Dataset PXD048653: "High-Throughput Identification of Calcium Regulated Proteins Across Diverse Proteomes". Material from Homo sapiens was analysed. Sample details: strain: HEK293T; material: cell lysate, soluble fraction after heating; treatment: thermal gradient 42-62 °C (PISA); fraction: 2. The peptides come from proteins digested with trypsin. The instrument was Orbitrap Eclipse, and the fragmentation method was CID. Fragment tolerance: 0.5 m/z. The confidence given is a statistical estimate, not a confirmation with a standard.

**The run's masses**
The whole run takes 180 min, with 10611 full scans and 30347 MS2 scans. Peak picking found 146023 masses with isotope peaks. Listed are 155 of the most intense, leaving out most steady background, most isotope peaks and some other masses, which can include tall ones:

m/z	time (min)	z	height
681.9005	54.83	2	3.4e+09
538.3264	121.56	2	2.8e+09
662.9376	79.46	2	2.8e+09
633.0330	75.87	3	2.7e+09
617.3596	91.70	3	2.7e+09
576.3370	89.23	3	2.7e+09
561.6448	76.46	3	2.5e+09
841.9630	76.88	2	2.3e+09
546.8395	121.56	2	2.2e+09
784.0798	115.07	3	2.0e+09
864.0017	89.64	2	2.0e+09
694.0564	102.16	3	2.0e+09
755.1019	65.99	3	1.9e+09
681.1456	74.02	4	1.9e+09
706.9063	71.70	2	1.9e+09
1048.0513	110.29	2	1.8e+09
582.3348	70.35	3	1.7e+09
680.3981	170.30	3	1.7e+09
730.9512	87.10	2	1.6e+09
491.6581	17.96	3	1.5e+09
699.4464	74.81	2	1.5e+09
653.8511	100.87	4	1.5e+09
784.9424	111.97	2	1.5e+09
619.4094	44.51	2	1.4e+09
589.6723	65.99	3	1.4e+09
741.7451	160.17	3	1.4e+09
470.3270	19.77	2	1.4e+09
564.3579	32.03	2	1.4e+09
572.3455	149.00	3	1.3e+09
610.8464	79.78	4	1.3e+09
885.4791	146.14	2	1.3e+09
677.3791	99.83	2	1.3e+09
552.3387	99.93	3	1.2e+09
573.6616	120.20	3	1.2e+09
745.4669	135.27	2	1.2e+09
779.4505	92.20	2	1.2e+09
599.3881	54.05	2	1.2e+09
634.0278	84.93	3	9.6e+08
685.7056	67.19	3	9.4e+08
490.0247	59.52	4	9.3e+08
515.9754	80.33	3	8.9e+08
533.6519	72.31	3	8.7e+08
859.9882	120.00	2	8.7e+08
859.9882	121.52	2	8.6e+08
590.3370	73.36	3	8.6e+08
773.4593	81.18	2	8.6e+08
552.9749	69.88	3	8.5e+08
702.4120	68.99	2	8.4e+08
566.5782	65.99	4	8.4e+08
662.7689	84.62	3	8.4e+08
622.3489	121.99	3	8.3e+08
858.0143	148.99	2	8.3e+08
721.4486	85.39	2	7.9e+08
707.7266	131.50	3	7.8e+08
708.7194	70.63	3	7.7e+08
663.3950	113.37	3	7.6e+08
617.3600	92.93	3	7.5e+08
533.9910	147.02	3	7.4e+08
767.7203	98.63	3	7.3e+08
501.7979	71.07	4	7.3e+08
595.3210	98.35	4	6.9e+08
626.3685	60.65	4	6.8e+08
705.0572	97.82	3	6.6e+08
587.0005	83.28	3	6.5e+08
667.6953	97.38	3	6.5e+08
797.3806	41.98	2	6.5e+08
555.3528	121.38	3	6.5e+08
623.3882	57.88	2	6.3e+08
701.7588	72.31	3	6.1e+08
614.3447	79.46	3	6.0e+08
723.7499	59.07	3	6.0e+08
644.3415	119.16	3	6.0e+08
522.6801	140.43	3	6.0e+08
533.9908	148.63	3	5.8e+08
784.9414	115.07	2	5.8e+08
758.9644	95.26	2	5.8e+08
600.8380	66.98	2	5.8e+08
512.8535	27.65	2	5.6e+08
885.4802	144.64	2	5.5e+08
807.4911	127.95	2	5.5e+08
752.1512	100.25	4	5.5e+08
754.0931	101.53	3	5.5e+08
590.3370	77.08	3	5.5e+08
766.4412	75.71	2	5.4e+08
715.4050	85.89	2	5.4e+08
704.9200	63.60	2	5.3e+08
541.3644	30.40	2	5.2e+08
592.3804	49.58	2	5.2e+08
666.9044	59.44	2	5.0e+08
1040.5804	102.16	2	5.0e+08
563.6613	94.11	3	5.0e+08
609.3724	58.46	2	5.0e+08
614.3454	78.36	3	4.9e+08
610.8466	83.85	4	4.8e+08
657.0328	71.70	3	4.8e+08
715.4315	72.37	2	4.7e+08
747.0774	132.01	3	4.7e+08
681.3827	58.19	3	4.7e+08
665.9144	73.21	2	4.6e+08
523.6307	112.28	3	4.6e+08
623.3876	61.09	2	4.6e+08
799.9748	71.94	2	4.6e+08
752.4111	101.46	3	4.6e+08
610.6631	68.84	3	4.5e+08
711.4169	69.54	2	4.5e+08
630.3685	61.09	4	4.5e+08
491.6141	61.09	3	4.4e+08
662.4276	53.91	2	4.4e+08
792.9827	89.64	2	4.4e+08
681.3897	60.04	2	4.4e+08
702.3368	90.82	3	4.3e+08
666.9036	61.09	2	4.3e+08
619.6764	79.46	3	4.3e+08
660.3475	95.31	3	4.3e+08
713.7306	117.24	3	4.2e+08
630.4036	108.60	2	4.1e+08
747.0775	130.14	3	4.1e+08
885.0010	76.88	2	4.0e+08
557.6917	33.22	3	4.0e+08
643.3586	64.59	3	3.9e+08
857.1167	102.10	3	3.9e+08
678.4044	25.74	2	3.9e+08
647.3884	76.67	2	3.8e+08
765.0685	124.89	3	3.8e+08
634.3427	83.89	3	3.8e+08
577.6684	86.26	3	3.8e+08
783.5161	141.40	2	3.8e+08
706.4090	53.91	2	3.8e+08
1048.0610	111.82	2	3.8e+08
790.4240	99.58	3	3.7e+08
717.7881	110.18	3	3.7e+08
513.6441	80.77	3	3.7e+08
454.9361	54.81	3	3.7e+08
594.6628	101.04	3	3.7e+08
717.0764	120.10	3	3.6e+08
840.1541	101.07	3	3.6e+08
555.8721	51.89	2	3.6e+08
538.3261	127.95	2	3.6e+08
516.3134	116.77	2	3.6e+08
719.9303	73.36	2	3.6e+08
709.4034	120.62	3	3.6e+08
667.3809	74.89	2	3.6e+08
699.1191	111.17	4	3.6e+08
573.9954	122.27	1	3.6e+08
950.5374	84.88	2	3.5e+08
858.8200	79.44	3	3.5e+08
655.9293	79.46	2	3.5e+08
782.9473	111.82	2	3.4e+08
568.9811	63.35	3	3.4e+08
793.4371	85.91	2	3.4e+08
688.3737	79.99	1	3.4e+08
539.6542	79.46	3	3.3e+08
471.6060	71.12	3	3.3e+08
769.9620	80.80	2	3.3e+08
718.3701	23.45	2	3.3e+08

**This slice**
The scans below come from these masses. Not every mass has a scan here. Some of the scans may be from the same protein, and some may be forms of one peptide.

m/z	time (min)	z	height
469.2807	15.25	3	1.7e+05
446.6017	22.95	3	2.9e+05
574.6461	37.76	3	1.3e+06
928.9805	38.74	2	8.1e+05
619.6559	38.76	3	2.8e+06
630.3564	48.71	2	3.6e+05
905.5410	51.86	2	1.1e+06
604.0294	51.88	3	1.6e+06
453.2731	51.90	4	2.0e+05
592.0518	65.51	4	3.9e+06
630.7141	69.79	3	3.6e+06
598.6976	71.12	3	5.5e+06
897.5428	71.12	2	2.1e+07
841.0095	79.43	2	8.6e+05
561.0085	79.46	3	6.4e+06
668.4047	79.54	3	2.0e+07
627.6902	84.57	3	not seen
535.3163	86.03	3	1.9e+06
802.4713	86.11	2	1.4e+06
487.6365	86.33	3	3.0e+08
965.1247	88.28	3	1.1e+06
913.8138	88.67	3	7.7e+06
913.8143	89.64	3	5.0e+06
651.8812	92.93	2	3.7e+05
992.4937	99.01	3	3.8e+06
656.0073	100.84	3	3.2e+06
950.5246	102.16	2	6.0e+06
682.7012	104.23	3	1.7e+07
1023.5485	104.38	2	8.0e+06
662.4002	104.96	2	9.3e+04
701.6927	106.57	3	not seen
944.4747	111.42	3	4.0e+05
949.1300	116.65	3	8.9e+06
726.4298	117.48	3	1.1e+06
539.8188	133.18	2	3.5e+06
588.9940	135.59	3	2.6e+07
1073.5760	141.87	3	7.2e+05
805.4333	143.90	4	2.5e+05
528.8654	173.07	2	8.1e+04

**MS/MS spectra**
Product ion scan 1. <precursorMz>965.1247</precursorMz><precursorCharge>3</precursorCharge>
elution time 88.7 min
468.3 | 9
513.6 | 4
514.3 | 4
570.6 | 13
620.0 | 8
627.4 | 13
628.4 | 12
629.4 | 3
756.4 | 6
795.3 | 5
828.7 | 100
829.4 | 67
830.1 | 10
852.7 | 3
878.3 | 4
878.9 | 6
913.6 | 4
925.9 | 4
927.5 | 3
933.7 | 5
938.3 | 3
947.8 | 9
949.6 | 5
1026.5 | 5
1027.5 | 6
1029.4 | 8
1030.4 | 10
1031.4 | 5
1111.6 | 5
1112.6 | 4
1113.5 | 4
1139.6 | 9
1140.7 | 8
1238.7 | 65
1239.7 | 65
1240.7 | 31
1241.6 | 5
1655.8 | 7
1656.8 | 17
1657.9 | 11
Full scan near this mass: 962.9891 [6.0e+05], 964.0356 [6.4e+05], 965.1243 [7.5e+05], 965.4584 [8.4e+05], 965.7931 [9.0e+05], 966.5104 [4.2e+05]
Match: [TMTpro]-YPDQW[Dioxidation]IVPGGGM[Oxidation]EPEEEPGGAAVR
Probability: 25%
Also possible: [TMTpro]-YPDQW[Dioxidation]IVP[Oxidation]GGGMEPEEEPGGAAVR, 10%; anything else, 65%
Protein: Diphosphoinositol polyphosphate phosphohydrolase 2 (NUDT4, Q9NZJ9) (or a close relative), if the peptide is right
Ions assigned for the leading candidate:
627.4 y7
756.4 y8
1111.6 y11
1655.8 y17
828.7 y17++
468.3 b1
1026.5 b5
1139.6 b6
570.6 b6++
1238.7 b7
1112.6 y11 iso1

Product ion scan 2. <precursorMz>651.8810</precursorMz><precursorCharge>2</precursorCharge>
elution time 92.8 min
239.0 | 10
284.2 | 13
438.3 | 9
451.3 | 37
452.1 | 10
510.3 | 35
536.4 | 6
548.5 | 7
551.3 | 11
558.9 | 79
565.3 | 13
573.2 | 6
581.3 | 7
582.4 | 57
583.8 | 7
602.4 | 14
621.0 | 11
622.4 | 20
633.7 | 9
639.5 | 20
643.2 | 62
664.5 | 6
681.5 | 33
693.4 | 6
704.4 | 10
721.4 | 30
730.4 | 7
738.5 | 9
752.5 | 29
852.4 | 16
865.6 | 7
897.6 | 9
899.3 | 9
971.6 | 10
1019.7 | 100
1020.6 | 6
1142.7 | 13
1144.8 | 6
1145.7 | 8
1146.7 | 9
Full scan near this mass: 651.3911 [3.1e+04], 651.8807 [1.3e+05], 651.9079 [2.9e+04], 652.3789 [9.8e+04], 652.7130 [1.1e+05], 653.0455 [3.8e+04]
Match: WPPGLAVMK[TMTpro]
Probability: 99%
Protein: E3 ubiquitin-protein ligase RAD18 (RAD18, Q9NS91)
Ions assigned:
451.3 y1
582.4 y2
681.5 y3
752.5 y4
865.6 y5
1019.7 y7
510.3 y7++
558.9 y8++
284.2 b2
438.3 b4
551.3 b5
622.4 b6
721.4 b7
852.4 b8
565.3 y2-NH3
664.5 y3-NH3
693.4 a7
643.2 prec-H2O++
452.1 y1 iso1
1020.6 y7 iso1

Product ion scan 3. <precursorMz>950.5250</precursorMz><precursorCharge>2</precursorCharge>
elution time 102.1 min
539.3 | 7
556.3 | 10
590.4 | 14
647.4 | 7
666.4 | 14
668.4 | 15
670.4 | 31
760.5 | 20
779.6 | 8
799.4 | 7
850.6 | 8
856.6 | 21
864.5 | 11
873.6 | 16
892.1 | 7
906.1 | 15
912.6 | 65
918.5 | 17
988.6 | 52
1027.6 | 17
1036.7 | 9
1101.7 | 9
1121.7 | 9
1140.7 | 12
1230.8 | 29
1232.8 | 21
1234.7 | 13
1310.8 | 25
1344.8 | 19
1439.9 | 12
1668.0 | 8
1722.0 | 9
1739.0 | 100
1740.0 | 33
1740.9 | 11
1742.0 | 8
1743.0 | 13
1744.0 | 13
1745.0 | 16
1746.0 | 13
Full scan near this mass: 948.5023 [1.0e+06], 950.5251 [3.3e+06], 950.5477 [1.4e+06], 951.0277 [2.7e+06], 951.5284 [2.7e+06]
Match: [TMTpro]-GVEGLIDIENPNRVA
Probability: 99%
Protein: 28 kDa heat- and acid-stable phosphoprotein (PDAP1, Q13442)
Ions assigned:
556.3 y5
670.4 y6
799.4 y7
912.6 y8
1027.6 y9
1140.7 y10
1310.8 y12
1439.9 y13
590.4 b3
647.4 b4
760.5 b5
873.6 b6
988.6 b7
1101.7 b8
1230.8 b9
1344.8 b10
906.1 b14++
539.3 y5-NH3
856.6 b13++ or b6-NH3

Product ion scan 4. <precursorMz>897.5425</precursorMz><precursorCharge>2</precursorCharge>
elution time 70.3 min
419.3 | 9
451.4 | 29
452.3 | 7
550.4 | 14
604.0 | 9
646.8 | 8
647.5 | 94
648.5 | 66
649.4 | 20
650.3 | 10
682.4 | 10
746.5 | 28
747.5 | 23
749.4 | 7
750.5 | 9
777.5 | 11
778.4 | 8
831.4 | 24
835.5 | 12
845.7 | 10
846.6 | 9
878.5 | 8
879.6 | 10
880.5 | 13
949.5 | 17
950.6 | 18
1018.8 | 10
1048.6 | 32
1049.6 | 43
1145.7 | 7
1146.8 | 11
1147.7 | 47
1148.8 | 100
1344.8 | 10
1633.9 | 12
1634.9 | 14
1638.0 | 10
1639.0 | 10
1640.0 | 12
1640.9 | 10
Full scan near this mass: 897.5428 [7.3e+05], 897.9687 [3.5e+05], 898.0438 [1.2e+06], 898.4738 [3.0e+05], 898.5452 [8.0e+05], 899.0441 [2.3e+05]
Match: [TMTpro]-NMVQTAVVPVK[TMTpro]
Probability: 99%
Protein: Nuclear inhibitor of protein phosphatase 1 (PPP1R8, Q12972)
Ions assigned:
451.4 y1
647.5 y3
746.5 y4
845.7 y5
1145.7 y8
419.3 b1
649.4 b3
777.5 b4
878.5 b5
949.5 b6
1048.6 b7
1147.7 b8
749.4 a4
550.4 y2 or b2
452.3 y1 iso1
650.3 b3 iso1

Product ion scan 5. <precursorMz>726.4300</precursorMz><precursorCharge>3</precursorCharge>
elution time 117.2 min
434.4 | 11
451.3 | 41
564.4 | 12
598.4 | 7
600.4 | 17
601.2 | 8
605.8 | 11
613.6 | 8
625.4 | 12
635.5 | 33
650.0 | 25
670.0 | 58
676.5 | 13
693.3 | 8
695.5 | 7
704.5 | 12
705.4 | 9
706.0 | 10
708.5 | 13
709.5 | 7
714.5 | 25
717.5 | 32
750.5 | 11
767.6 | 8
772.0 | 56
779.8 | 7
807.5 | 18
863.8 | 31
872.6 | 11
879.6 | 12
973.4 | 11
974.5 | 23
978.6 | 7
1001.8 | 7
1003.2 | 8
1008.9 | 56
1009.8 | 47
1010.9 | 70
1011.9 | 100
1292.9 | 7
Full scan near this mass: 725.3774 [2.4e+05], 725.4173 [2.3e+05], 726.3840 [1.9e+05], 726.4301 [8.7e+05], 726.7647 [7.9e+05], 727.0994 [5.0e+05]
Match: [TMTpro]-EWFK[TMTpro]VEDAIK[TMTpro]
Probability: 99%
Protein: Diphosphoinositol polyphosphate phosphohydrolase 2 (NUDT4, Q9NZJ9) (or a close relative)
Ions assigned:
451.3 y1
564.4 y2
635.5 y3
750.5 y4
879.6 y5
978.6 y6
779.8 y8++
872.6 y9++
767.6 b3
600.4 b4++
650.0 b5++
714.5 b6++
772.0 b7++
807.5 b8++
434.4 b1 or y1-NH3
863.8 b9++ or y9-H2O++

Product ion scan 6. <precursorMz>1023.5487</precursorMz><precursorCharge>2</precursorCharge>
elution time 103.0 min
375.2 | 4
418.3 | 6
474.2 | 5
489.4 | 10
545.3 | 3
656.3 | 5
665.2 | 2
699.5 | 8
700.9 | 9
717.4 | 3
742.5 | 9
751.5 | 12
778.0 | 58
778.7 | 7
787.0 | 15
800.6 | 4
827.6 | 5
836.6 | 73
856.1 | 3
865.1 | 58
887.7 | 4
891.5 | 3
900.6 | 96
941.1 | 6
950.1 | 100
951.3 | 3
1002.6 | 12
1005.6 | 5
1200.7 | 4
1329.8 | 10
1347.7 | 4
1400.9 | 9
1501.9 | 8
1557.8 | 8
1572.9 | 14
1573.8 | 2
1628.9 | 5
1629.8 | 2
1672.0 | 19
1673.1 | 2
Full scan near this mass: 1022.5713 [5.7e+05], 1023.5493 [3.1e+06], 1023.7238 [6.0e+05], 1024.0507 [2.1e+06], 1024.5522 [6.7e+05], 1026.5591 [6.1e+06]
Match: [TMTpro]-LAPITSDPTEATAVGAVE
Probability: 99%
Protein: Pyruvate kinase PKM (PKM, P14618)
Ions assigned:
375.2 y4
474.2 y5
545.3 y6
717.4 y8
1347.7 y14
1557.8 y16
1628.9 y17
418.3 b1
489.4 b2
699.5 b4
800.6 b5
887.7 b6
1002.6 b7
1200.7 b9
1329.8 b10
1400.9 b11
1501.9 b12
1572.9 b13
1672.0 b14
1573.8 b13 iso1
1629.8 y17 iso1
1673.1 b14 iso1

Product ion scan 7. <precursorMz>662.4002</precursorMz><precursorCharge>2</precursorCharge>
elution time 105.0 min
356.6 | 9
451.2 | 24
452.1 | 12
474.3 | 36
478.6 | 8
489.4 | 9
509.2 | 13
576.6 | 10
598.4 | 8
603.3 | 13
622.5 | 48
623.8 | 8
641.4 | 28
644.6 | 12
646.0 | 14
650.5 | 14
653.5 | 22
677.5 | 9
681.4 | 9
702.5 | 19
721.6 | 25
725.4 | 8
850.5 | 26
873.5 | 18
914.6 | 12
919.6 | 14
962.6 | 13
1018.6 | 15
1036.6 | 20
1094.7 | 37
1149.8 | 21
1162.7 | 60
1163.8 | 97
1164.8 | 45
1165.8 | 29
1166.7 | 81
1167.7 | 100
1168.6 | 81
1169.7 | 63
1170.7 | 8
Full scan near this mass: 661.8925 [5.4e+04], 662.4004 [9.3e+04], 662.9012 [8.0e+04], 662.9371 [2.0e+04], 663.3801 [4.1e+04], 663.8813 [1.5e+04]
Match: [TMTpro]-GFIVESVLR
Probability: 99%
Protein: Zinc finger protein 589 (ZNF589, Q86UQ0)
Ions assigned:
474.3 y4
603.3 y5
702.5 y6
962.6 y8
509.2 b2
622.5 b3
721.6 b4
850.5 b5
1036.6 b7
1149.8 b8
919.6 b6-H2O
1018.6 b7-H2O
653.5 prec-H2O++

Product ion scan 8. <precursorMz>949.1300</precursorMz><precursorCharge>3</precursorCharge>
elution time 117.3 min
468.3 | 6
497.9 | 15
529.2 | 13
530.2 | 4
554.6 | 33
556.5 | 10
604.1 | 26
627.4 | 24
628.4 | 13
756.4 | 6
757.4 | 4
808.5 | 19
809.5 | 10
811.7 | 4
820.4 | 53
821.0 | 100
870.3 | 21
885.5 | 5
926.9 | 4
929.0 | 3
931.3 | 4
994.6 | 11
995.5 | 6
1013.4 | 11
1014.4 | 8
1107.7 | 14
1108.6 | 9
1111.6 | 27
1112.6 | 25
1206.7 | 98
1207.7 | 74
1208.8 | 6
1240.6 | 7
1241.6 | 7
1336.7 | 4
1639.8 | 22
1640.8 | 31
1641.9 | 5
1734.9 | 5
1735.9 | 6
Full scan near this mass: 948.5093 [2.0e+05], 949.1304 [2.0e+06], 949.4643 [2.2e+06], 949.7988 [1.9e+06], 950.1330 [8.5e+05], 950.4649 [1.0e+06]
Match: [TMTpro]-YPDQWIVPGGGMEPEEEPGGAAVR
Probability: 99%
Protein: Diphosphoinositol polyphosphate phosphohydrolase 2 (NUDT4, Q9NZJ9) (or a close relative)
Ions assigned:
627.4 y7
756.4 y8
885.5 y9
1111.6 y11
556.5 y11++
1240.6 y12
1639.8 y17
820.4 y17++
870.3 y18++
468.3 b1
808.5 b4
994.6 b5
497.9 b5++
1107.7 b6
554.6 b6++
1206.7 b7
604.1 b7++
1734.9 b13
628.4 y7 iso1
809.5 b4 iso1
995.5 b5 iso1
1108.6 b6 iso1
1207.7 b7 iso1
1241.6 y12 iso1

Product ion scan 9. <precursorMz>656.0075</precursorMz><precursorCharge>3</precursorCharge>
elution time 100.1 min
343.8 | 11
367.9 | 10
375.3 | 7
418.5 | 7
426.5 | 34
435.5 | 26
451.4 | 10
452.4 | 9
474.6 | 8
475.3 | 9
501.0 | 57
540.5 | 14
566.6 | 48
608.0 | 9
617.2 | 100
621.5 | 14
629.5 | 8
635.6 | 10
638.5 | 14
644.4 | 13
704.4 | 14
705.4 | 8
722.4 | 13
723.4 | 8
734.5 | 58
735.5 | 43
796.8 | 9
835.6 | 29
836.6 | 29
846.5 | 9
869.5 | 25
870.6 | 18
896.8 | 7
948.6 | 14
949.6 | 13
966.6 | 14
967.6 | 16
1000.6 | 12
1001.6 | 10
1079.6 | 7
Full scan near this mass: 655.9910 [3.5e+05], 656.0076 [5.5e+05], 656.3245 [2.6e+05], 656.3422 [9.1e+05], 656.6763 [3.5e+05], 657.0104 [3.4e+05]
Match: [TMTpro]-TAGTSFMMTPYVVTR
Probability: 99%
Protein: Isoform 1 of Mitogen-activated protein kinase 8 (MAPK8, P45983-2) (or a close relative)
Ions assigned:
375.3 y3
474.6 y4
734.5 y6
367.9 y6++
835.6 y7
418.5 y7++
966.6 y8
635.6 b4
722.4 b5
869.5 b6
435.5 b6++
1000.6 b7
501.0 b7++
566.6 b8++
617.2 b9++
796.8 b12++
896.8 b14++
948.6 y8-H2O
1079.6 y9-H2O
540.5 y9-H2O++
704.4 b5-H2O
608.0 b9-H2O++
705.4 b5-H2O iso1
1001.6 b7 iso1

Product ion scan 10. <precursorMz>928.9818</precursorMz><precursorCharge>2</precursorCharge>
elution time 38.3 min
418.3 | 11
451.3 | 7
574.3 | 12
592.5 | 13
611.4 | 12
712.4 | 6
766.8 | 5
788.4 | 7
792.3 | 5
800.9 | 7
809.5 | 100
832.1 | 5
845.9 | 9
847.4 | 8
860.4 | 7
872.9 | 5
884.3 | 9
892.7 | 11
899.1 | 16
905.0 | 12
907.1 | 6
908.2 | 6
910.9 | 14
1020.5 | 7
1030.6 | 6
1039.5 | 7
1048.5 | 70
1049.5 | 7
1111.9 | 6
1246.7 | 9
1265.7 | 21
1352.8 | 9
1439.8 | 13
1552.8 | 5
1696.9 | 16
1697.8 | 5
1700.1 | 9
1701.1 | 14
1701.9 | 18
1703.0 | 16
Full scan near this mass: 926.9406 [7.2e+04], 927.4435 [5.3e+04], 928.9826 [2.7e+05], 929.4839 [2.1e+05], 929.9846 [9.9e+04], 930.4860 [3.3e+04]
Match: [TMTpro]-LSSPEDDPTC[Carbamidomethyl]K[TMTpro]
Probability: 99%
Protein: Dipeptidyl peptidase 8 (DPP8, Q6V1X1)
Ions assigned:
451.3 y1
611.4 y2
712.4 y3
809.5 y4
1039.5 y6
1265.7 y8
1352.8 y9
1439.8 y10
418.3 b1
592.5 b3
1048.5 b7
1246.7 b9
574.3 b3-H2O
1030.6 b7-H2O
1020.5 a7
1049.5 b7 iso1

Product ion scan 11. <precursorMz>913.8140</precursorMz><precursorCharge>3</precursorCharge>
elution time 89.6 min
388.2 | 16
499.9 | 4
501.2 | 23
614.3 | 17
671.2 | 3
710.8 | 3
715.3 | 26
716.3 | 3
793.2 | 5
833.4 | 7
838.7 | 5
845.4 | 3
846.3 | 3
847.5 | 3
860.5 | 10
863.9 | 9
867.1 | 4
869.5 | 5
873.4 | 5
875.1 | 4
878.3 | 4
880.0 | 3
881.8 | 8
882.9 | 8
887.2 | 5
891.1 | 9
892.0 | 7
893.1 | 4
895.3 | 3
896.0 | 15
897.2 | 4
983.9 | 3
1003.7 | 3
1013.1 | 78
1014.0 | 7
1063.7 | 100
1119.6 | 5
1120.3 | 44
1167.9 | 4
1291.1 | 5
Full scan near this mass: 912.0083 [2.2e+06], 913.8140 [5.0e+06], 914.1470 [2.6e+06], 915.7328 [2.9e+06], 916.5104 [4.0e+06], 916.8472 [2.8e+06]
Match: [Acetyl]-SEEIITPVYC[Carbamidomethyl]TGVSAQVQK[TMTpro]QR
Probability: 90%
Protein: Calpain-1 catalytic subunit (CAPN1, P07384)
Ions assigned:
833.4 y12++
1013.1 y15++
1063.7 y16++
1120.3 y17++
388.2 b3
501.2 b4
614.3 b5
715.3 b6
716.3 b6 iso1

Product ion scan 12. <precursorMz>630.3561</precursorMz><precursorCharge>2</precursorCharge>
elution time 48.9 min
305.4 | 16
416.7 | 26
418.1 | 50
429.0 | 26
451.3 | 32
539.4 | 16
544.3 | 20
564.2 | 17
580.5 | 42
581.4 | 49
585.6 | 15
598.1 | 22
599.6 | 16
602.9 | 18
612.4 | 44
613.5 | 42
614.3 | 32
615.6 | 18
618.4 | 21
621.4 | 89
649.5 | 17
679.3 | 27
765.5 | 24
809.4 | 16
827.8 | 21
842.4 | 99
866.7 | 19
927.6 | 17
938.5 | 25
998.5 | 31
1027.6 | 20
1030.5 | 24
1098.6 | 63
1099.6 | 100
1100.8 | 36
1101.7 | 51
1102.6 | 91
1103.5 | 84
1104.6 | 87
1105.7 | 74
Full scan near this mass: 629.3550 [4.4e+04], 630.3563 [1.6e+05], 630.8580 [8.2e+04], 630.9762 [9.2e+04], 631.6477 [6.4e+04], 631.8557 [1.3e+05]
Match: [TMTpro]-IYFQAASR
Probability: 98%
Protein: Receptor-type tyrosine-protein phosphatase mu (PTPRM, P28827)
Ions assigned:
679.3 y6
842.4 y7
581.4 b2
998.5 b6
621.4 prec-H2O++

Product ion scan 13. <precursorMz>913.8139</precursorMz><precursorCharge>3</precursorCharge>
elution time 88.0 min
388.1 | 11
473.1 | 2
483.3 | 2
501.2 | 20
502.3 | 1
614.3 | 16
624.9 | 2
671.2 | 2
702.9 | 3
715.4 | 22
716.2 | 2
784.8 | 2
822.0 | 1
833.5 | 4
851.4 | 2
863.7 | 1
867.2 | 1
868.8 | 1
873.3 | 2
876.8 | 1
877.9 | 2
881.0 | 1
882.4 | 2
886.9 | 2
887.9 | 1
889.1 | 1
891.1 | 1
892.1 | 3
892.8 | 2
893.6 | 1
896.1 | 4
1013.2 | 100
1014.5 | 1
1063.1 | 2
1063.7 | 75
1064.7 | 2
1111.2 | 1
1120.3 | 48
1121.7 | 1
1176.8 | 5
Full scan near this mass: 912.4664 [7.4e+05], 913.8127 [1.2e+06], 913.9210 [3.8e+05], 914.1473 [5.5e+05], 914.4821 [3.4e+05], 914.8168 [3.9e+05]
The same precursor as scan 11, but 2 min earlier. Recurring here: scan 11's b3, b4, b5, b6, y12++, y15++, y16++ and y17++.
Match: [Acetyl]-SEEIITPVYC[Carbamidomethyl]TGVSAQVQK[TMTpro]QR
Probability: 90%
Protein: Calpain-1 catalytic subunit (CAPN1, P07384)
Ions assigned:
624.9 y8++
702.9 y10++
833.5 y12++
1013.2 y15++
1063.7 y16++
1120.3 y17++
1176.8 y18++
784.8 y18+++
388.1 b3
501.2 b4
614.3 b5
715.4 b6
502.3 b4 iso1
716.2 b6 iso1

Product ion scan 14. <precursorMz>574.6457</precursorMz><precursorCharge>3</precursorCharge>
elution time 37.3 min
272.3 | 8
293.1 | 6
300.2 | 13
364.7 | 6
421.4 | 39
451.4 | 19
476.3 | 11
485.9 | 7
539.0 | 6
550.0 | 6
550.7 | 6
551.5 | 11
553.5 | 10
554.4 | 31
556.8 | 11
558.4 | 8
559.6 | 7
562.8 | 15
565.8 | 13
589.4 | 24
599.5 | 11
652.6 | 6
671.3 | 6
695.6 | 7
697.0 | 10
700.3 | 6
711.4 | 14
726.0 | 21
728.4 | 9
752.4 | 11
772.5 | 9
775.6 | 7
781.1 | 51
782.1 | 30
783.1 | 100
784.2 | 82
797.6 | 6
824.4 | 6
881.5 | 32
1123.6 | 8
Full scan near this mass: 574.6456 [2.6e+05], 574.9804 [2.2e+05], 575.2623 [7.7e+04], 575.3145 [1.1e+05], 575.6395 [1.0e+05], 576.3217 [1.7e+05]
Match: [TMTpro]-NGLYEIENGRPR
Probability: 99%
Protein: ADP-ribose pyrophosphatase, mitochondrial (NUDT9, Q9BW91)
Ions assigned:
272.3 y2
599.5 y5
300.2 y5++
728.4 y6
364.7 y6++
421.4 y7++
485.9 y8++
652.6 y11++
476.3 b2
589.4 b3
752.4 b4
881.5 b5
1123.6 b7
726.0 b10++
711.4 y6-NH3
824.4 y7-NH3
558.4 y9-H2O++
553.5 b7-H2O++

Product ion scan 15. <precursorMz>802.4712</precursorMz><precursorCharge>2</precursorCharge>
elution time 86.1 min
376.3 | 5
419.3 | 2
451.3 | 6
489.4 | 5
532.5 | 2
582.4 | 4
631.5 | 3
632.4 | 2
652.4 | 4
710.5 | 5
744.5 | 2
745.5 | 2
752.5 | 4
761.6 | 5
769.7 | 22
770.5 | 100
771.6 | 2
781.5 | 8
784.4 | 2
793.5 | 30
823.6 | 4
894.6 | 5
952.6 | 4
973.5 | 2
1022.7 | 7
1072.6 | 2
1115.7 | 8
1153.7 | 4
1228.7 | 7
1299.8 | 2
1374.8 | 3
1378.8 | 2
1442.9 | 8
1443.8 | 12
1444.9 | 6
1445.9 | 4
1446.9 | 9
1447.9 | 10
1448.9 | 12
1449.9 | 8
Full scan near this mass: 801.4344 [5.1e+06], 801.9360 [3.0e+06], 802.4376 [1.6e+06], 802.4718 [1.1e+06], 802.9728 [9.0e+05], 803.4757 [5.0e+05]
Match: [TMTpro]-AIYELQMK[TMTpro]
Probability: 99%
Protein: Zinc finger ZZ-type and EF-hand domain-containing protein 1 (ZZEF1, O43149)
Ions assigned:
451.3 y1
582.4 y2
710.5 y3
823.6 y4
952.6 y5
1115.7 y6
1228.7 y7
376.3 b1
489.4 b2
652.4 b3
781.5 b4
894.6 b5
1022.7 b6
1153.7 b7
793.5 prec-H2O++

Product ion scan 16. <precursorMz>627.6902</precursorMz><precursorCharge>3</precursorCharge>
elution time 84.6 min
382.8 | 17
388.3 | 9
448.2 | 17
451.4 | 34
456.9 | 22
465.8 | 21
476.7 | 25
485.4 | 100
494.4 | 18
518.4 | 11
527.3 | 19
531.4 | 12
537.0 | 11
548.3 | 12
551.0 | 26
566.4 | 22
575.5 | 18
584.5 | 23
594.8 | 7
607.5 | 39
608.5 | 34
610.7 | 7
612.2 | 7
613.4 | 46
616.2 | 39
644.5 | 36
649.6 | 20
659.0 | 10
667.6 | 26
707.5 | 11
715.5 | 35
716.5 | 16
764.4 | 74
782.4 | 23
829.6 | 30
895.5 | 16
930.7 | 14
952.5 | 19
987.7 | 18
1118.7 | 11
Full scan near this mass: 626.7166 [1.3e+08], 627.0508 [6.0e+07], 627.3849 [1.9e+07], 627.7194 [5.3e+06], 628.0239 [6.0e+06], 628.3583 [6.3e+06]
Match: no reliable match

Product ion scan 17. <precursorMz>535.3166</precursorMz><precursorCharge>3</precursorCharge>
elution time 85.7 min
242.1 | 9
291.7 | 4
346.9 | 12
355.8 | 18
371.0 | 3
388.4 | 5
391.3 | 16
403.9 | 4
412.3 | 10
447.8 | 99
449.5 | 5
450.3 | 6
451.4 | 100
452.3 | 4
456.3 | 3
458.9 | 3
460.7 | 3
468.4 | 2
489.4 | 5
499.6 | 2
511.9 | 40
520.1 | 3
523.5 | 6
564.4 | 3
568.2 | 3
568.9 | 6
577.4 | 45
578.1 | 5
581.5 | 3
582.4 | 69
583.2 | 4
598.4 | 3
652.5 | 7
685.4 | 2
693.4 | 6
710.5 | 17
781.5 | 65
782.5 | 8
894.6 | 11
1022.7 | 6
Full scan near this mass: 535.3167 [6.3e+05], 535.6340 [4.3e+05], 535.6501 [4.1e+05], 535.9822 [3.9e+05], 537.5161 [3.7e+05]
Same neutral mass as scan 15, in a different charge state and at about the same time. The peaks in common include scan 15's b2, b3, b4, b5, b6, y1, y2 and y3.
Match: [TMTpro]-AIYELQMK[TMTpro]
Probability: 99%
Protein: Zinc finger ZZ-type and EF-hand domain-containing protein 1 (ZZEF1, O43149)
Ions assigned:
451.4 y1
582.4 y2
291.7 y2++
710.5 y3
355.8 y3++
412.3 y4++
489.4 b2
652.5 b3
781.5 b4
391.3 b4++
894.6 b5
447.8 b5++
1022.7 b6
511.9 b6++
577.4 b7++
564.4 y2-H2O
693.4 y3-NH3
346.9 y3-H2O++
452.3 y1 iso1
782.5 b4 iso1

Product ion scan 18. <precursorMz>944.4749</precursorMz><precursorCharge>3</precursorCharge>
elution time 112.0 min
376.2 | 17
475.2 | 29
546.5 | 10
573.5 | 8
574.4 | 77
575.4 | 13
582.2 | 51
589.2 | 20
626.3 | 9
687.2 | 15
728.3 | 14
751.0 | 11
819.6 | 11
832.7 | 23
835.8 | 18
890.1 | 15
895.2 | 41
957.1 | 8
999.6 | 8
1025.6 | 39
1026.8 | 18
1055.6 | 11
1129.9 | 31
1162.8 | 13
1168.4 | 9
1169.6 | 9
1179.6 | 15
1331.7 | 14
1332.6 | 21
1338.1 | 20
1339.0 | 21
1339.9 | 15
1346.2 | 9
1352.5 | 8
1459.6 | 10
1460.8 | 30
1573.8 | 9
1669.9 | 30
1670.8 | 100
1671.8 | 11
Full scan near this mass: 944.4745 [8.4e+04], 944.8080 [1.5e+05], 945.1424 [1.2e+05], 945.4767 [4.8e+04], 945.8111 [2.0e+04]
Match: [TMTpro]-AVVPGPAEHPLQYNYTFW[Dioxidation]YSR
Probability: 35%
Also possible: anything else, 65%
Protein: Eukaryotic translation initiation factor 4E type 2 (EIF4E2, O60573), if the peptide is right
Ions assigned:
1168.4 y8
1331.7 y9
1459.6 y10
1669.9 y12
835.8 y12++
1129.9 y18++
819.6 y20+++
376.2 b1
475.2 b2
574.4 b3
728.3 b5
1025.6 b8
1162.8 b9
582.2 b9++
687.2 b11++
751.0 b12++
832.7 b13++
626.3 y4-NH3
895.2 y13-H2O++
546.5 a3
575.4 b3 iso1
1026.8 b8 iso1

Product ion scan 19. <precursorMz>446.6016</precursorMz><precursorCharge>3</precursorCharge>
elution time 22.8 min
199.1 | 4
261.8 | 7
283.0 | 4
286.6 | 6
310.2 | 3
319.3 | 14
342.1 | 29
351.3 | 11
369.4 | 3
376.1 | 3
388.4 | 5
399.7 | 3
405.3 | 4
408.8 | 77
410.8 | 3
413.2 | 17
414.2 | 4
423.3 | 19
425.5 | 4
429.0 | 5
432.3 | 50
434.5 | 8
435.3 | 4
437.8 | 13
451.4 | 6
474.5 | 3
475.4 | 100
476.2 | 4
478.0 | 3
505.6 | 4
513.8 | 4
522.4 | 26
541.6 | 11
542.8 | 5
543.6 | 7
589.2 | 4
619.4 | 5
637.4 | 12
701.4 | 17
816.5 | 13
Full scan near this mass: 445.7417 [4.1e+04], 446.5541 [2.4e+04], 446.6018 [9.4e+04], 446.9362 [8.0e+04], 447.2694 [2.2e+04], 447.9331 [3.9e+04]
Match: [TMTpro]-AVPEDAK[TMTpro]
Probability: 98%
Protein: Breast cancer anti-estrogen resistance protein 1 (BCAR1, P56945)
Ions assigned:
451.4 y1
522.4 y2
261.8 y2++
637.4 y3
319.3 y3++
432.3 y5++
376.1 b1
475.4 b2
701.4 b4
351.3 b4++
816.5 b5
408.8 b5++
619.4 y3-H2O
423.3 y5-H2O++
399.7 b5-H2O++
435.3 b6-H2O++

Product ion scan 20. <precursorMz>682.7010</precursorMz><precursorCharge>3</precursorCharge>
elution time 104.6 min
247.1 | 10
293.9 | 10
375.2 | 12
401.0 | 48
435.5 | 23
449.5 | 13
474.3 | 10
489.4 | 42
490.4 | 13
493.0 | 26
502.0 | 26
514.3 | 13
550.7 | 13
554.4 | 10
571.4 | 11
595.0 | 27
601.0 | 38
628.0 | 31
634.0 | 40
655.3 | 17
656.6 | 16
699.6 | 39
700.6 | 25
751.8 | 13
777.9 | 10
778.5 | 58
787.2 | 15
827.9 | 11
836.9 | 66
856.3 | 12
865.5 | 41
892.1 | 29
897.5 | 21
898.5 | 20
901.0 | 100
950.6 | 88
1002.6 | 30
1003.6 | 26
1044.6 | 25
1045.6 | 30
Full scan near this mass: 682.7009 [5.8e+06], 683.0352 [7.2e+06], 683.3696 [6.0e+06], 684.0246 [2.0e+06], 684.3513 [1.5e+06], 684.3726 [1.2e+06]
The same neutral mass as scan 6, at another charge, but 2 min later. The peaks in common include that scan's b2, b4, b7, y4 and y5.
Match: [TMTpro]-LAPITSDPTEATAVGAVE
Probability: 90%
Protein: Pyruvate kinase PKM (PKM, P14618)
Ions assigned:
247.1 y2
375.2 y4
474.3 y5
1044.6 y11
489.4 b2
293.9 b3++
699.6 b4
1002.6 b7
502.0 b7++
601.0 b9++
751.8 b12++
787.2 b13++
836.9 b14++
865.5 b15++
656.6 b10-H2O++
490.4 b2 iso1

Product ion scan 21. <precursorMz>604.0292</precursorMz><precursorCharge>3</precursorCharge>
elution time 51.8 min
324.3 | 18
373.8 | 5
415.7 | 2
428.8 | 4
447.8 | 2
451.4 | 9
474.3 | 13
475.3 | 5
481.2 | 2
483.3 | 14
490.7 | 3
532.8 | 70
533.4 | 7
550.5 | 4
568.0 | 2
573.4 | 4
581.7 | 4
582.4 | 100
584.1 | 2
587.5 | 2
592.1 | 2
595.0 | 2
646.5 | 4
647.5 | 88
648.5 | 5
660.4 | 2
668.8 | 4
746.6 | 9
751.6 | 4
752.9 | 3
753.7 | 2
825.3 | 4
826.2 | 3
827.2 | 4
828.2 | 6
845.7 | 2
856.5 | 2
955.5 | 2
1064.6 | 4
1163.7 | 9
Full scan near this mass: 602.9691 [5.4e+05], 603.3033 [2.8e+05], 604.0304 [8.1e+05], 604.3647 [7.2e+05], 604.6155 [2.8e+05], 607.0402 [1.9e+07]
Relative to scan 4, this peptide measures about 16.00 Da heavier. Recurring here: that scan's y1, y3, y4 and y5. Moved by the same mass: that scan's b7 to 1064.6, b8 to 1163.7.
Match: [TMTpro]-NM[Oxidation]VQTAVVPVK[TMTpro]
Probability: 99%
Protein: Nuclear inhibitor of protein phosphatase 1 (PPP1R8, Q12972)
Ions assigned:
451.4 y1
550.5 y2
647.5 y3
324.3 y3++
746.6 y4
373.8 y4++
845.7 y5
483.3 b6++
1064.6 b7
532.8 b7++
1163.7 b8
582.4 b8++
474.3 b6-H2O++
648.5 y3 iso1

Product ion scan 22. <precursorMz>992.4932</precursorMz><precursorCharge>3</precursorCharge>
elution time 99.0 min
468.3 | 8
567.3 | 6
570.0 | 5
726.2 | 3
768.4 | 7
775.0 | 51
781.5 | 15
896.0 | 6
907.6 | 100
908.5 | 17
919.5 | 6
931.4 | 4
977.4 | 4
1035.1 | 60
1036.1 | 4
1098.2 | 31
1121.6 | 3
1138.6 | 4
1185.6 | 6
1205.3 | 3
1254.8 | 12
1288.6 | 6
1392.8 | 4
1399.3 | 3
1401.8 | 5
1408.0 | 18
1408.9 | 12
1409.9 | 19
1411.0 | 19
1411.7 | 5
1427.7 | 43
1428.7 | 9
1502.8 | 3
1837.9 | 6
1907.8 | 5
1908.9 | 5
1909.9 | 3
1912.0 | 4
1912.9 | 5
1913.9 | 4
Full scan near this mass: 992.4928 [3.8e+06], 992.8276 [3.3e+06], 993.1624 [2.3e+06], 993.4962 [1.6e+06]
Match: [TMTpro]-YVVDNSRPPTDLEYDPLSNYSAR
Probability: 90%
Protein: RNA exonuclease 1 homolog (REXO1, Q8N1G1)
Ions assigned:
907.6 y8
1185.6 y10
1427.7 y12
1837.9 y16
919.5 y16++
1098.2 y19++
1205.3 y21++
1254.8 y22++
468.3 b1
567.3 b2
781.5 b4
1138.6 b7
570.0 b7++
775.0 b11++
896.0 b13++
977.4 b14++
1035.1 b15++
1121.6 b7-NH3
908.5 y8 iso1
1428.7 y12 iso1

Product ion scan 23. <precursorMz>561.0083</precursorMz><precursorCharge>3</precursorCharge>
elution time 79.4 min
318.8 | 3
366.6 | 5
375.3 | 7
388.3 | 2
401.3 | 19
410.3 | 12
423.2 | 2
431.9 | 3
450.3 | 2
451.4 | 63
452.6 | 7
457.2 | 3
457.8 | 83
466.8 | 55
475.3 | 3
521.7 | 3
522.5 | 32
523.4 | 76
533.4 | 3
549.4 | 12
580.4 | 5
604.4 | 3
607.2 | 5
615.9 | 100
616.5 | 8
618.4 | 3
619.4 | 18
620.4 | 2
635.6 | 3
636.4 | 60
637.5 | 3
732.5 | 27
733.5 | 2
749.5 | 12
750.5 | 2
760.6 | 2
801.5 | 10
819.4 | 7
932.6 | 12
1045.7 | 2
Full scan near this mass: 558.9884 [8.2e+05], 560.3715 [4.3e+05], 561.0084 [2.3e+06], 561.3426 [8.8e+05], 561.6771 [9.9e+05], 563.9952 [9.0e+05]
Match: [TMTpro]-EVAQSLLNAK[TMTpro]
Probability: 99%
Protein: Kinetochore protein Spc24 (SPC24, Q8NBT2)
Ions assigned:
451.4 y1
522.5 y2
636.4 y3
318.8 y3++
749.5 y4
375.3 y4++
431.9 y5++
475.3 y6++
533.4 b2
604.4 b3
732.5 b4
819.4 b5
410.3 b5++
932.6 b6
466.8 b6++
1045.7 b7
523.4 b7++
580.4 b8++
615.9 b9++
618.4 y3-H2O
619.4 y3-NH3
801.5 b5-H2O
401.3 b5-H2O++
457.8 b6-H2O++
620.4 y3-NH3 iso1
637.5 y3 iso1
733.5 b4 iso1
750.5 y4 iso1

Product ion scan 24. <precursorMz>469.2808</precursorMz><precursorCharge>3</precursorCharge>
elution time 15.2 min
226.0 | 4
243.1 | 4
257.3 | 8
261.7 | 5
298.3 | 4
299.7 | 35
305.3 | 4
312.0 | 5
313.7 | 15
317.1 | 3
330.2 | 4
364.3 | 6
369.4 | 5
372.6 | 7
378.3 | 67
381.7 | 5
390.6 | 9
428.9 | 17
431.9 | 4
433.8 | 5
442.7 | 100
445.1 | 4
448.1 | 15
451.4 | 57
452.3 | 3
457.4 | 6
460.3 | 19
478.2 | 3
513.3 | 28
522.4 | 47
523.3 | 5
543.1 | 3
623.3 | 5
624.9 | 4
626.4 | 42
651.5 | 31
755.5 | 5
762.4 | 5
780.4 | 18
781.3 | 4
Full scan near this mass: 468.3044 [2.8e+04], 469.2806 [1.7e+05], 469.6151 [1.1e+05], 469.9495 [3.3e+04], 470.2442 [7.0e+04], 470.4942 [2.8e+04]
Match: [TMTpro]-HAIEEAK[TMTpro]
Probability: 99%
Protein: Cyclin-L2 (CCNL2, Q96S94)
Ions assigned:
451.4 y1
522.4 y2
261.7 y2++
651.5 y3
780.4 y4
390.6 y4++
513.3 b2
257.3 b2++
626.4 b3
313.7 b3++
755.5 b4
378.3 b4++
442.7 b5++
478.2 b6++
452.3 y1 iso1
523.3 y2 iso1
781.3 y4 iso1

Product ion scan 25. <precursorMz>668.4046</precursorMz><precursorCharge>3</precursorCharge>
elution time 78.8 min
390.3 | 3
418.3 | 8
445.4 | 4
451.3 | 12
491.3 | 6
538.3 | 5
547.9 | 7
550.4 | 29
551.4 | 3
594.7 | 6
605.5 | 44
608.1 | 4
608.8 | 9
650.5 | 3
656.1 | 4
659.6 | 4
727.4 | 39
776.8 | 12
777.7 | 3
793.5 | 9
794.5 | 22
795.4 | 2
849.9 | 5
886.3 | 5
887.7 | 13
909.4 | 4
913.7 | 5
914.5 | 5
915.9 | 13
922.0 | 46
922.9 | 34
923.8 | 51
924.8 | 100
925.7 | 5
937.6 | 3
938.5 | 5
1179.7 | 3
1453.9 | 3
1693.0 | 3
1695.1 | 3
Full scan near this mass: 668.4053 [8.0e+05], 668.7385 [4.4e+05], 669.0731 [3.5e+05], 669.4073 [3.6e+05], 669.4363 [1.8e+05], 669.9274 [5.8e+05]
Match: [TMTpro]-IMK[TMTpro]LDEDVK[TMTpro]
Probability: 99%
Protein: Nuclear transcription factor Y subunit gamma (NFYC, Q13952)
Ions assigned:
451.3 y1
550.4 y2
794.5 y4
909.4 y5
793.5 y8++
418.3 b1
491.3 b3++
547.9 b4++
605.5 b5++
1453.9 b7
727.4 b7++
776.8 b8++
390.3 a1
551.4 y2 iso1
795.4 y4 iso1

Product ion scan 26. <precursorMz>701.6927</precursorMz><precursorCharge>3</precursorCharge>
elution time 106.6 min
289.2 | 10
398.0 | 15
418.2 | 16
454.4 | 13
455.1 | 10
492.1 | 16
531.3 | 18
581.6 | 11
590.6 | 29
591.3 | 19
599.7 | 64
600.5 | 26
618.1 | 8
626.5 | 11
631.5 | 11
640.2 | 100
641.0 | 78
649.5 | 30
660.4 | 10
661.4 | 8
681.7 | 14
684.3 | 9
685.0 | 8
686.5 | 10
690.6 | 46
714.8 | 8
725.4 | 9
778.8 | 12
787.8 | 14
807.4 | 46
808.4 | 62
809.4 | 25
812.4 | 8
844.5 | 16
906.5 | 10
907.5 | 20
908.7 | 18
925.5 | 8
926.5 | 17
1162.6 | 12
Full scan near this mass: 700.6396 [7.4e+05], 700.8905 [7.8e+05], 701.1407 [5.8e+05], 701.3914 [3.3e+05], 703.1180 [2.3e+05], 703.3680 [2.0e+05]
Match: [TMTpro]-YQESLGNTVFELENR
Probability: 99%
Protein: E3 ubiquitin-protein ligase Praja-2 (PJA2, O43164)
Ions assigned:
289.2 y2
418.2 y3
531.3 y4
660.4 y5
807.4 y6
906.5 y7
725.4 b3
812.4 b4
925.5 b5
599.7 b8++
907.5 b5-H2O
640.2 b9-H2O++

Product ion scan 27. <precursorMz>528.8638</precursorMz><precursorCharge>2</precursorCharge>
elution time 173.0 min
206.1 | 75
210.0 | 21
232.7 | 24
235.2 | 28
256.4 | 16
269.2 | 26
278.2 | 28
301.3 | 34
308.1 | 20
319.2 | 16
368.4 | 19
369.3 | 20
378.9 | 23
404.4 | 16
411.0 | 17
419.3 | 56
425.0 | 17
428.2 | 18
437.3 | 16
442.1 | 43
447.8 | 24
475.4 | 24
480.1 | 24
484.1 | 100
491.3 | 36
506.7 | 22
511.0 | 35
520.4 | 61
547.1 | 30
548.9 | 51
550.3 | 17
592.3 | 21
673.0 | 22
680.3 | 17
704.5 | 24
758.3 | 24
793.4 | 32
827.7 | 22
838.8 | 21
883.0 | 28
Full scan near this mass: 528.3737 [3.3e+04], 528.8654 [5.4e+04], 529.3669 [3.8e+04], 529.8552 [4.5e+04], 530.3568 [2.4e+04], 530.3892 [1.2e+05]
Match: no peptide assigned

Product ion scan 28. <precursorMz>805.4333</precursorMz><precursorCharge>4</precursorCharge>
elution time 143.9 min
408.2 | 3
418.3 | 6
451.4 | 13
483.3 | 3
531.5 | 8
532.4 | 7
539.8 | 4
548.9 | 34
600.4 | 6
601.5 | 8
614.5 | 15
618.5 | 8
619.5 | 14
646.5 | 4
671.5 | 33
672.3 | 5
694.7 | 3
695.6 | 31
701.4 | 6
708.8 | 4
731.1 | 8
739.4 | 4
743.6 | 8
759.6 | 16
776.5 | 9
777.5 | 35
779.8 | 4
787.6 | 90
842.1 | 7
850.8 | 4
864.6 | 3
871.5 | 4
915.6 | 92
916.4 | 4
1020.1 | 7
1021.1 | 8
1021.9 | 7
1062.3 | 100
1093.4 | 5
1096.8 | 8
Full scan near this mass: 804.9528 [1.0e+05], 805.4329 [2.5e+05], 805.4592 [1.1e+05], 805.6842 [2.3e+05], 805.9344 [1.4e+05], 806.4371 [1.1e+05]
Match: [TMTpro]-C[Carbamidomethyl]LQSGTLFRDEAFPPVPQSLGYK[TMTpro]
Probability: 90%
Protein: Calpain-1 catalytic subunit (CAPN1, P07384)
Ions assigned:
451.4 y1
614.5 y2
671.5 y3
871.5 y5
1096.8 y7
548.9 y7++
695.6 y10++
842.1 b12++
915.6 b13++
1062.3 b16++
776.5 b4-NH3
672.3 y3 iso1

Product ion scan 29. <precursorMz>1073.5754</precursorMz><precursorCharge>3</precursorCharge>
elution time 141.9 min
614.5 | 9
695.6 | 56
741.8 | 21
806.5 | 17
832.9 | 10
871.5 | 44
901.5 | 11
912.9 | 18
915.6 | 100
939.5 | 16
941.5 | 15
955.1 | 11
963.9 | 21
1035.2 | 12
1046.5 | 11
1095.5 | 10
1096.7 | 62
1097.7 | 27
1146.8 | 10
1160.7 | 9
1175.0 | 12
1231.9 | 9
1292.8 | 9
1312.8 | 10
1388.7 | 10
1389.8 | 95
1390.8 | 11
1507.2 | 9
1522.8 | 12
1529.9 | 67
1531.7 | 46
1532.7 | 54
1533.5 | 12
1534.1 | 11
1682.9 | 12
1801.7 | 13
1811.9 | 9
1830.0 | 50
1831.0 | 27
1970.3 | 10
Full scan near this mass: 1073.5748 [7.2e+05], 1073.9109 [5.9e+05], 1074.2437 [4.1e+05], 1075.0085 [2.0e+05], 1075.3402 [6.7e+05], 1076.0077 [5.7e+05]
The same neutral mass as scan 28, at another charge, but 2 min earlier. Recurring here: that scan's b13++, y2, y5, y7 and y10++.
Match: [TMTpro]-C[Carbamidomethyl]LQSGTLFRDEAFPPVPQSLGYK[TMTpro]
Probability: 90%
Protein: Calpain-1 catalytic subunit (CAPN1, P07384)
Ions assigned:
614.5 y2
871.5 y5
1096.7 y7
1292.8 y9
1389.8 y10
695.6 y10++
741.8 b10++
806.5 b11++
1682.9 b12
1830.0 b13
915.6 b13++
963.9 b14++
1175.0 b18++
1046.5 b7-H2O
1811.9 b13-H2O
955.1 b14-H2O++
1097.7 y7 iso1
1390.8 y10 iso1
1831.0 b13 iso1

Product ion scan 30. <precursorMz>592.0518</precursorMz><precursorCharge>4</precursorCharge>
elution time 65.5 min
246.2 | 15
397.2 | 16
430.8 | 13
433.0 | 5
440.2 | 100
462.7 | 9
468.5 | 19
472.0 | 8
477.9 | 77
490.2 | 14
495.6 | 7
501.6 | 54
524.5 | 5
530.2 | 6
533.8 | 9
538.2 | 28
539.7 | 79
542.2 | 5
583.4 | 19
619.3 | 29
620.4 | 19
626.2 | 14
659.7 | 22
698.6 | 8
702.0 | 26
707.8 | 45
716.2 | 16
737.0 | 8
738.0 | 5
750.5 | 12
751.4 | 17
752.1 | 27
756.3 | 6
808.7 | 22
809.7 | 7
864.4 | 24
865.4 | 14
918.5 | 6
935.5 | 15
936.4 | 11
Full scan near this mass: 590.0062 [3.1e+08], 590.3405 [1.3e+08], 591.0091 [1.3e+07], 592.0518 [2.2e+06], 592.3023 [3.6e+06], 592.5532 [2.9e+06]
Match: [TMTpro]-RLTYVHNELANMEEDAR
Probability: 99%
Protein: Dipeptidyl peptidase 8 (DPP8, Q6V1X1)
Ions assigned:
246.2 y2
490.2 y4
619.3 y5
750.5 y6
864.4 y7
935.5 y8
468.5 y8++
538.2 b6++
659.7 b8++
440.2 b8+++
716.2 b9++
477.9 b9+++
751.4 b10++
501.6 b10+++
808.7 b11++
539.7 b11+++
626.2 b13+++
707.8 b15+++
918.5 y8-NH3
865.4 y7 iso1
936.4 y8 iso1

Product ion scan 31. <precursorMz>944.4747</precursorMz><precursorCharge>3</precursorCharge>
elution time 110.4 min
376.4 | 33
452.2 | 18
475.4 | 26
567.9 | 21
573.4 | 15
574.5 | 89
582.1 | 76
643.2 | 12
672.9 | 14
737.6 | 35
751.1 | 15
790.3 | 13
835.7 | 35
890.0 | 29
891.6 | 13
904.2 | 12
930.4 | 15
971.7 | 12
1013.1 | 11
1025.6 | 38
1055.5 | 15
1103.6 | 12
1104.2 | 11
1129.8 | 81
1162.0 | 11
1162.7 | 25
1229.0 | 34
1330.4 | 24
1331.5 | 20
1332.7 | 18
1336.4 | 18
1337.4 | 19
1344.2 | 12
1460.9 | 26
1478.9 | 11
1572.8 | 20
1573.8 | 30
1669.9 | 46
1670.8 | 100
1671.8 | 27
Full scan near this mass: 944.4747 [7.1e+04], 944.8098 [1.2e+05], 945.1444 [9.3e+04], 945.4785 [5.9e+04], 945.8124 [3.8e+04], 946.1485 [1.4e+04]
Match: [TMTpro]-AVVPGPAEHPLQYNYTFW[Dioxidation]YSR
Probability: 85%
Also possible: anything else, 15%
Protein: Eukaryotic translation initiation factor 4E type 2 (EIF4E2, O60573)
Ions assigned:
643.2 y4
790.3 y5
891.6 y6
1572.8 y11
1669.9 y12
835.7 y12++
904.2 y13++
1129.8 y18++
1229.0 y20++
376.4 b1
475.4 b2
574.5 b3
1025.6 b8
1162.7 b9
582.1 b9++
751.1 b12++
890.0 b14++

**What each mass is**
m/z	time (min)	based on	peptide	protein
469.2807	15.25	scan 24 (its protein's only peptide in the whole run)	[TMTpro]-HAIEEAK[TMTpro]	CCNL2 (rests on one peptide)
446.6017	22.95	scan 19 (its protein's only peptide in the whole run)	[TMTpro]-AVPEDAK[TMTpro]	BCAR1 (rests on one peptide)
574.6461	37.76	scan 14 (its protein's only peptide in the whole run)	[TMTpro]-NGLYEIENGRPR	NUDT9 (rests on one peptide)
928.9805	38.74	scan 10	[TMTpro]-LSSPEDDPTC[Carbamidomethyl]K[TMTpro]	DPP8
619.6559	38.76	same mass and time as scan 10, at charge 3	[TMTpro]-LSSPEDDPTC[Carbamidomethyl]K[TMTpro]	DPP8
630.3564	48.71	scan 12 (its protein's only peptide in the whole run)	[TMTpro]-IYFQAASR	PTPRM (rests on one peptide)
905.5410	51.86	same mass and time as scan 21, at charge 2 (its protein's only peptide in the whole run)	[TMTpro]-NM[Oxidation]VQTAVVPVK[TMTpro]	PPP1R8 (rests on one peptide)
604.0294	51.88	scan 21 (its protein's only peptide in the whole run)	[TMTpro]-NM[Oxidation]VQTAVVPVK[TMTpro]	PPP1R8 (rests on one peptide)
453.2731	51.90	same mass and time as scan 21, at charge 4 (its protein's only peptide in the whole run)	[TMTpro]-NM[Oxidation]VQTAVVPVK[TMTpro]	PPP1R8 (rests on one peptide)
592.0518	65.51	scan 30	[TMTpro]-RLTYVHNELANMEEDAR	DPP8
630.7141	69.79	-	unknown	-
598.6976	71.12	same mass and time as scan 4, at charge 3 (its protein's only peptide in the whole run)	[TMTpro]-NMVQTAVVPVK[TMTpro]	PPP1R8 (rests on one peptide)
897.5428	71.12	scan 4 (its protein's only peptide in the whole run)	[TMTpro]-NMVQTAVVPVK[TMTpro]	PPP1R8 (rests on one peptide)
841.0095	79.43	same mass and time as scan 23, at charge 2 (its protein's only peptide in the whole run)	[TMTpro]-EVAQSLLNAK[TMTpro]	SPC24 (rests on one peptide)
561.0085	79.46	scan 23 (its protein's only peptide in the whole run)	[TMTpro]-EVAQSLLNAK[TMTpro]	SPC24 (rests on one peptide)
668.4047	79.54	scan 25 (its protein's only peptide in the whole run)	[TMTpro]-IMK[TMTpro]LDEDVK[TMTpro]	NFYC (rests on one peptide)
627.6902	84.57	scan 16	unknown	-
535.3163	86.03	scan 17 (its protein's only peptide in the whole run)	[TMTpro]-AIYELQMK[TMTpro]	ZZEF1 (rests on one peptide)
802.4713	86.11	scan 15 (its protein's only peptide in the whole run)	[TMTpro]-AIYELQMK[TMTpro]	ZZEF1 (rests on one peptide)
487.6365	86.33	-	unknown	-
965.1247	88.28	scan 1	[TMTpro]-YPDQW[Dioxidation]IVPGGGM[Oxidation]EPEEEPGGAAVR (only a guess)	NUDT4 (or a close relative), if the peptide is right
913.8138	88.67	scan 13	[Acetyl]-SEEIITPVYC[Carbamidomethyl]TGVSAQVQK[TMTpro]QR	CAPN1
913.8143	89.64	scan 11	[Acetyl]-SEEIITPVYC[Carbamidomethyl]TGVSAQVQK[TMTpro]QR	CAPN1
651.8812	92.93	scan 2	WPPGLAVMK[TMTpro]	RAD18
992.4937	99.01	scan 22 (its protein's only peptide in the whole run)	[TMTpro]-YVVDNSRPPTDLEYDPLSNYSAR	REXO1 (rests on one peptide)
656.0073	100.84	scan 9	[TMTpro]-TAGTSFMMTPYVVTR	MAPK8 (or a close relative)
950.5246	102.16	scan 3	[TMTpro]-GVEGLIDIENPNRVA	PDAP1
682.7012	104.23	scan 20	[TMTpro]-LAPITSDPTEATAVGAVE	PKM
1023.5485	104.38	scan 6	[TMTpro]-LAPITSDPTEATAVGAVE	PKM
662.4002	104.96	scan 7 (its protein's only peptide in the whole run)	[TMTpro]-GFIVESVLR	ZNF589 (rests on one peptide)
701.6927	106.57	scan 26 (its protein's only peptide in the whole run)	[TMTpro]-YQESLGNTVFELENR	PJA2 (rests on one peptide)
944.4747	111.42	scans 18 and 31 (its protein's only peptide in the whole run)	[TMTpro]-AVVPGPAEHPLQYNYTFW[Dioxidation]YSR	EIF4E2 (rests on one peptide)
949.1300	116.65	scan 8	[TMTpro]-YPDQWIVPGGGMEPEEEPGGAAVR	NUDT4 (or a close relative)
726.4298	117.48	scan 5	[TMTpro]-EWFK[TMTpro]VEDAIK[TMTpro]	NUDT4 (or a close relative)
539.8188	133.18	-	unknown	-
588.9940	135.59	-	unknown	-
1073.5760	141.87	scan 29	[TMTpro]-C[Carbamidomethyl]LQSGTLFRDEAFPPVPQSLGYK[TMTpro]	CAPN1
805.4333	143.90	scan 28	[TMTpro]-C[Carbamidomethyl]LQSGTLFRDEAFPPVPQSLGYK[TMTpro]	CAPN1
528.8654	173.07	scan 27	unknown	-

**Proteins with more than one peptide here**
- Scans 5 and 8: 2 peptides of Diphosphoinositol polyphosphate phosphohydrolase 2 (NUDT4, Q9NZJ9). These scans cover residues 42-65 and 118-127 of its 180 residues. Each could also come from a close relative. Scan 1 may belong here too.
- Scans 10 and 30: 2 peptides of Dipeptidyl peptidase 8 (DPP8, Q6V1X1). These scans cover residues 248-264 and 602-612 of its 898 residues.
- Scans 11, 13, 28 and 29: 2 peptides of Calpain-1 catalytic subunit (CAPN1, P07384). These scans cover residues 2-22 and 49-71 of its 714 residues.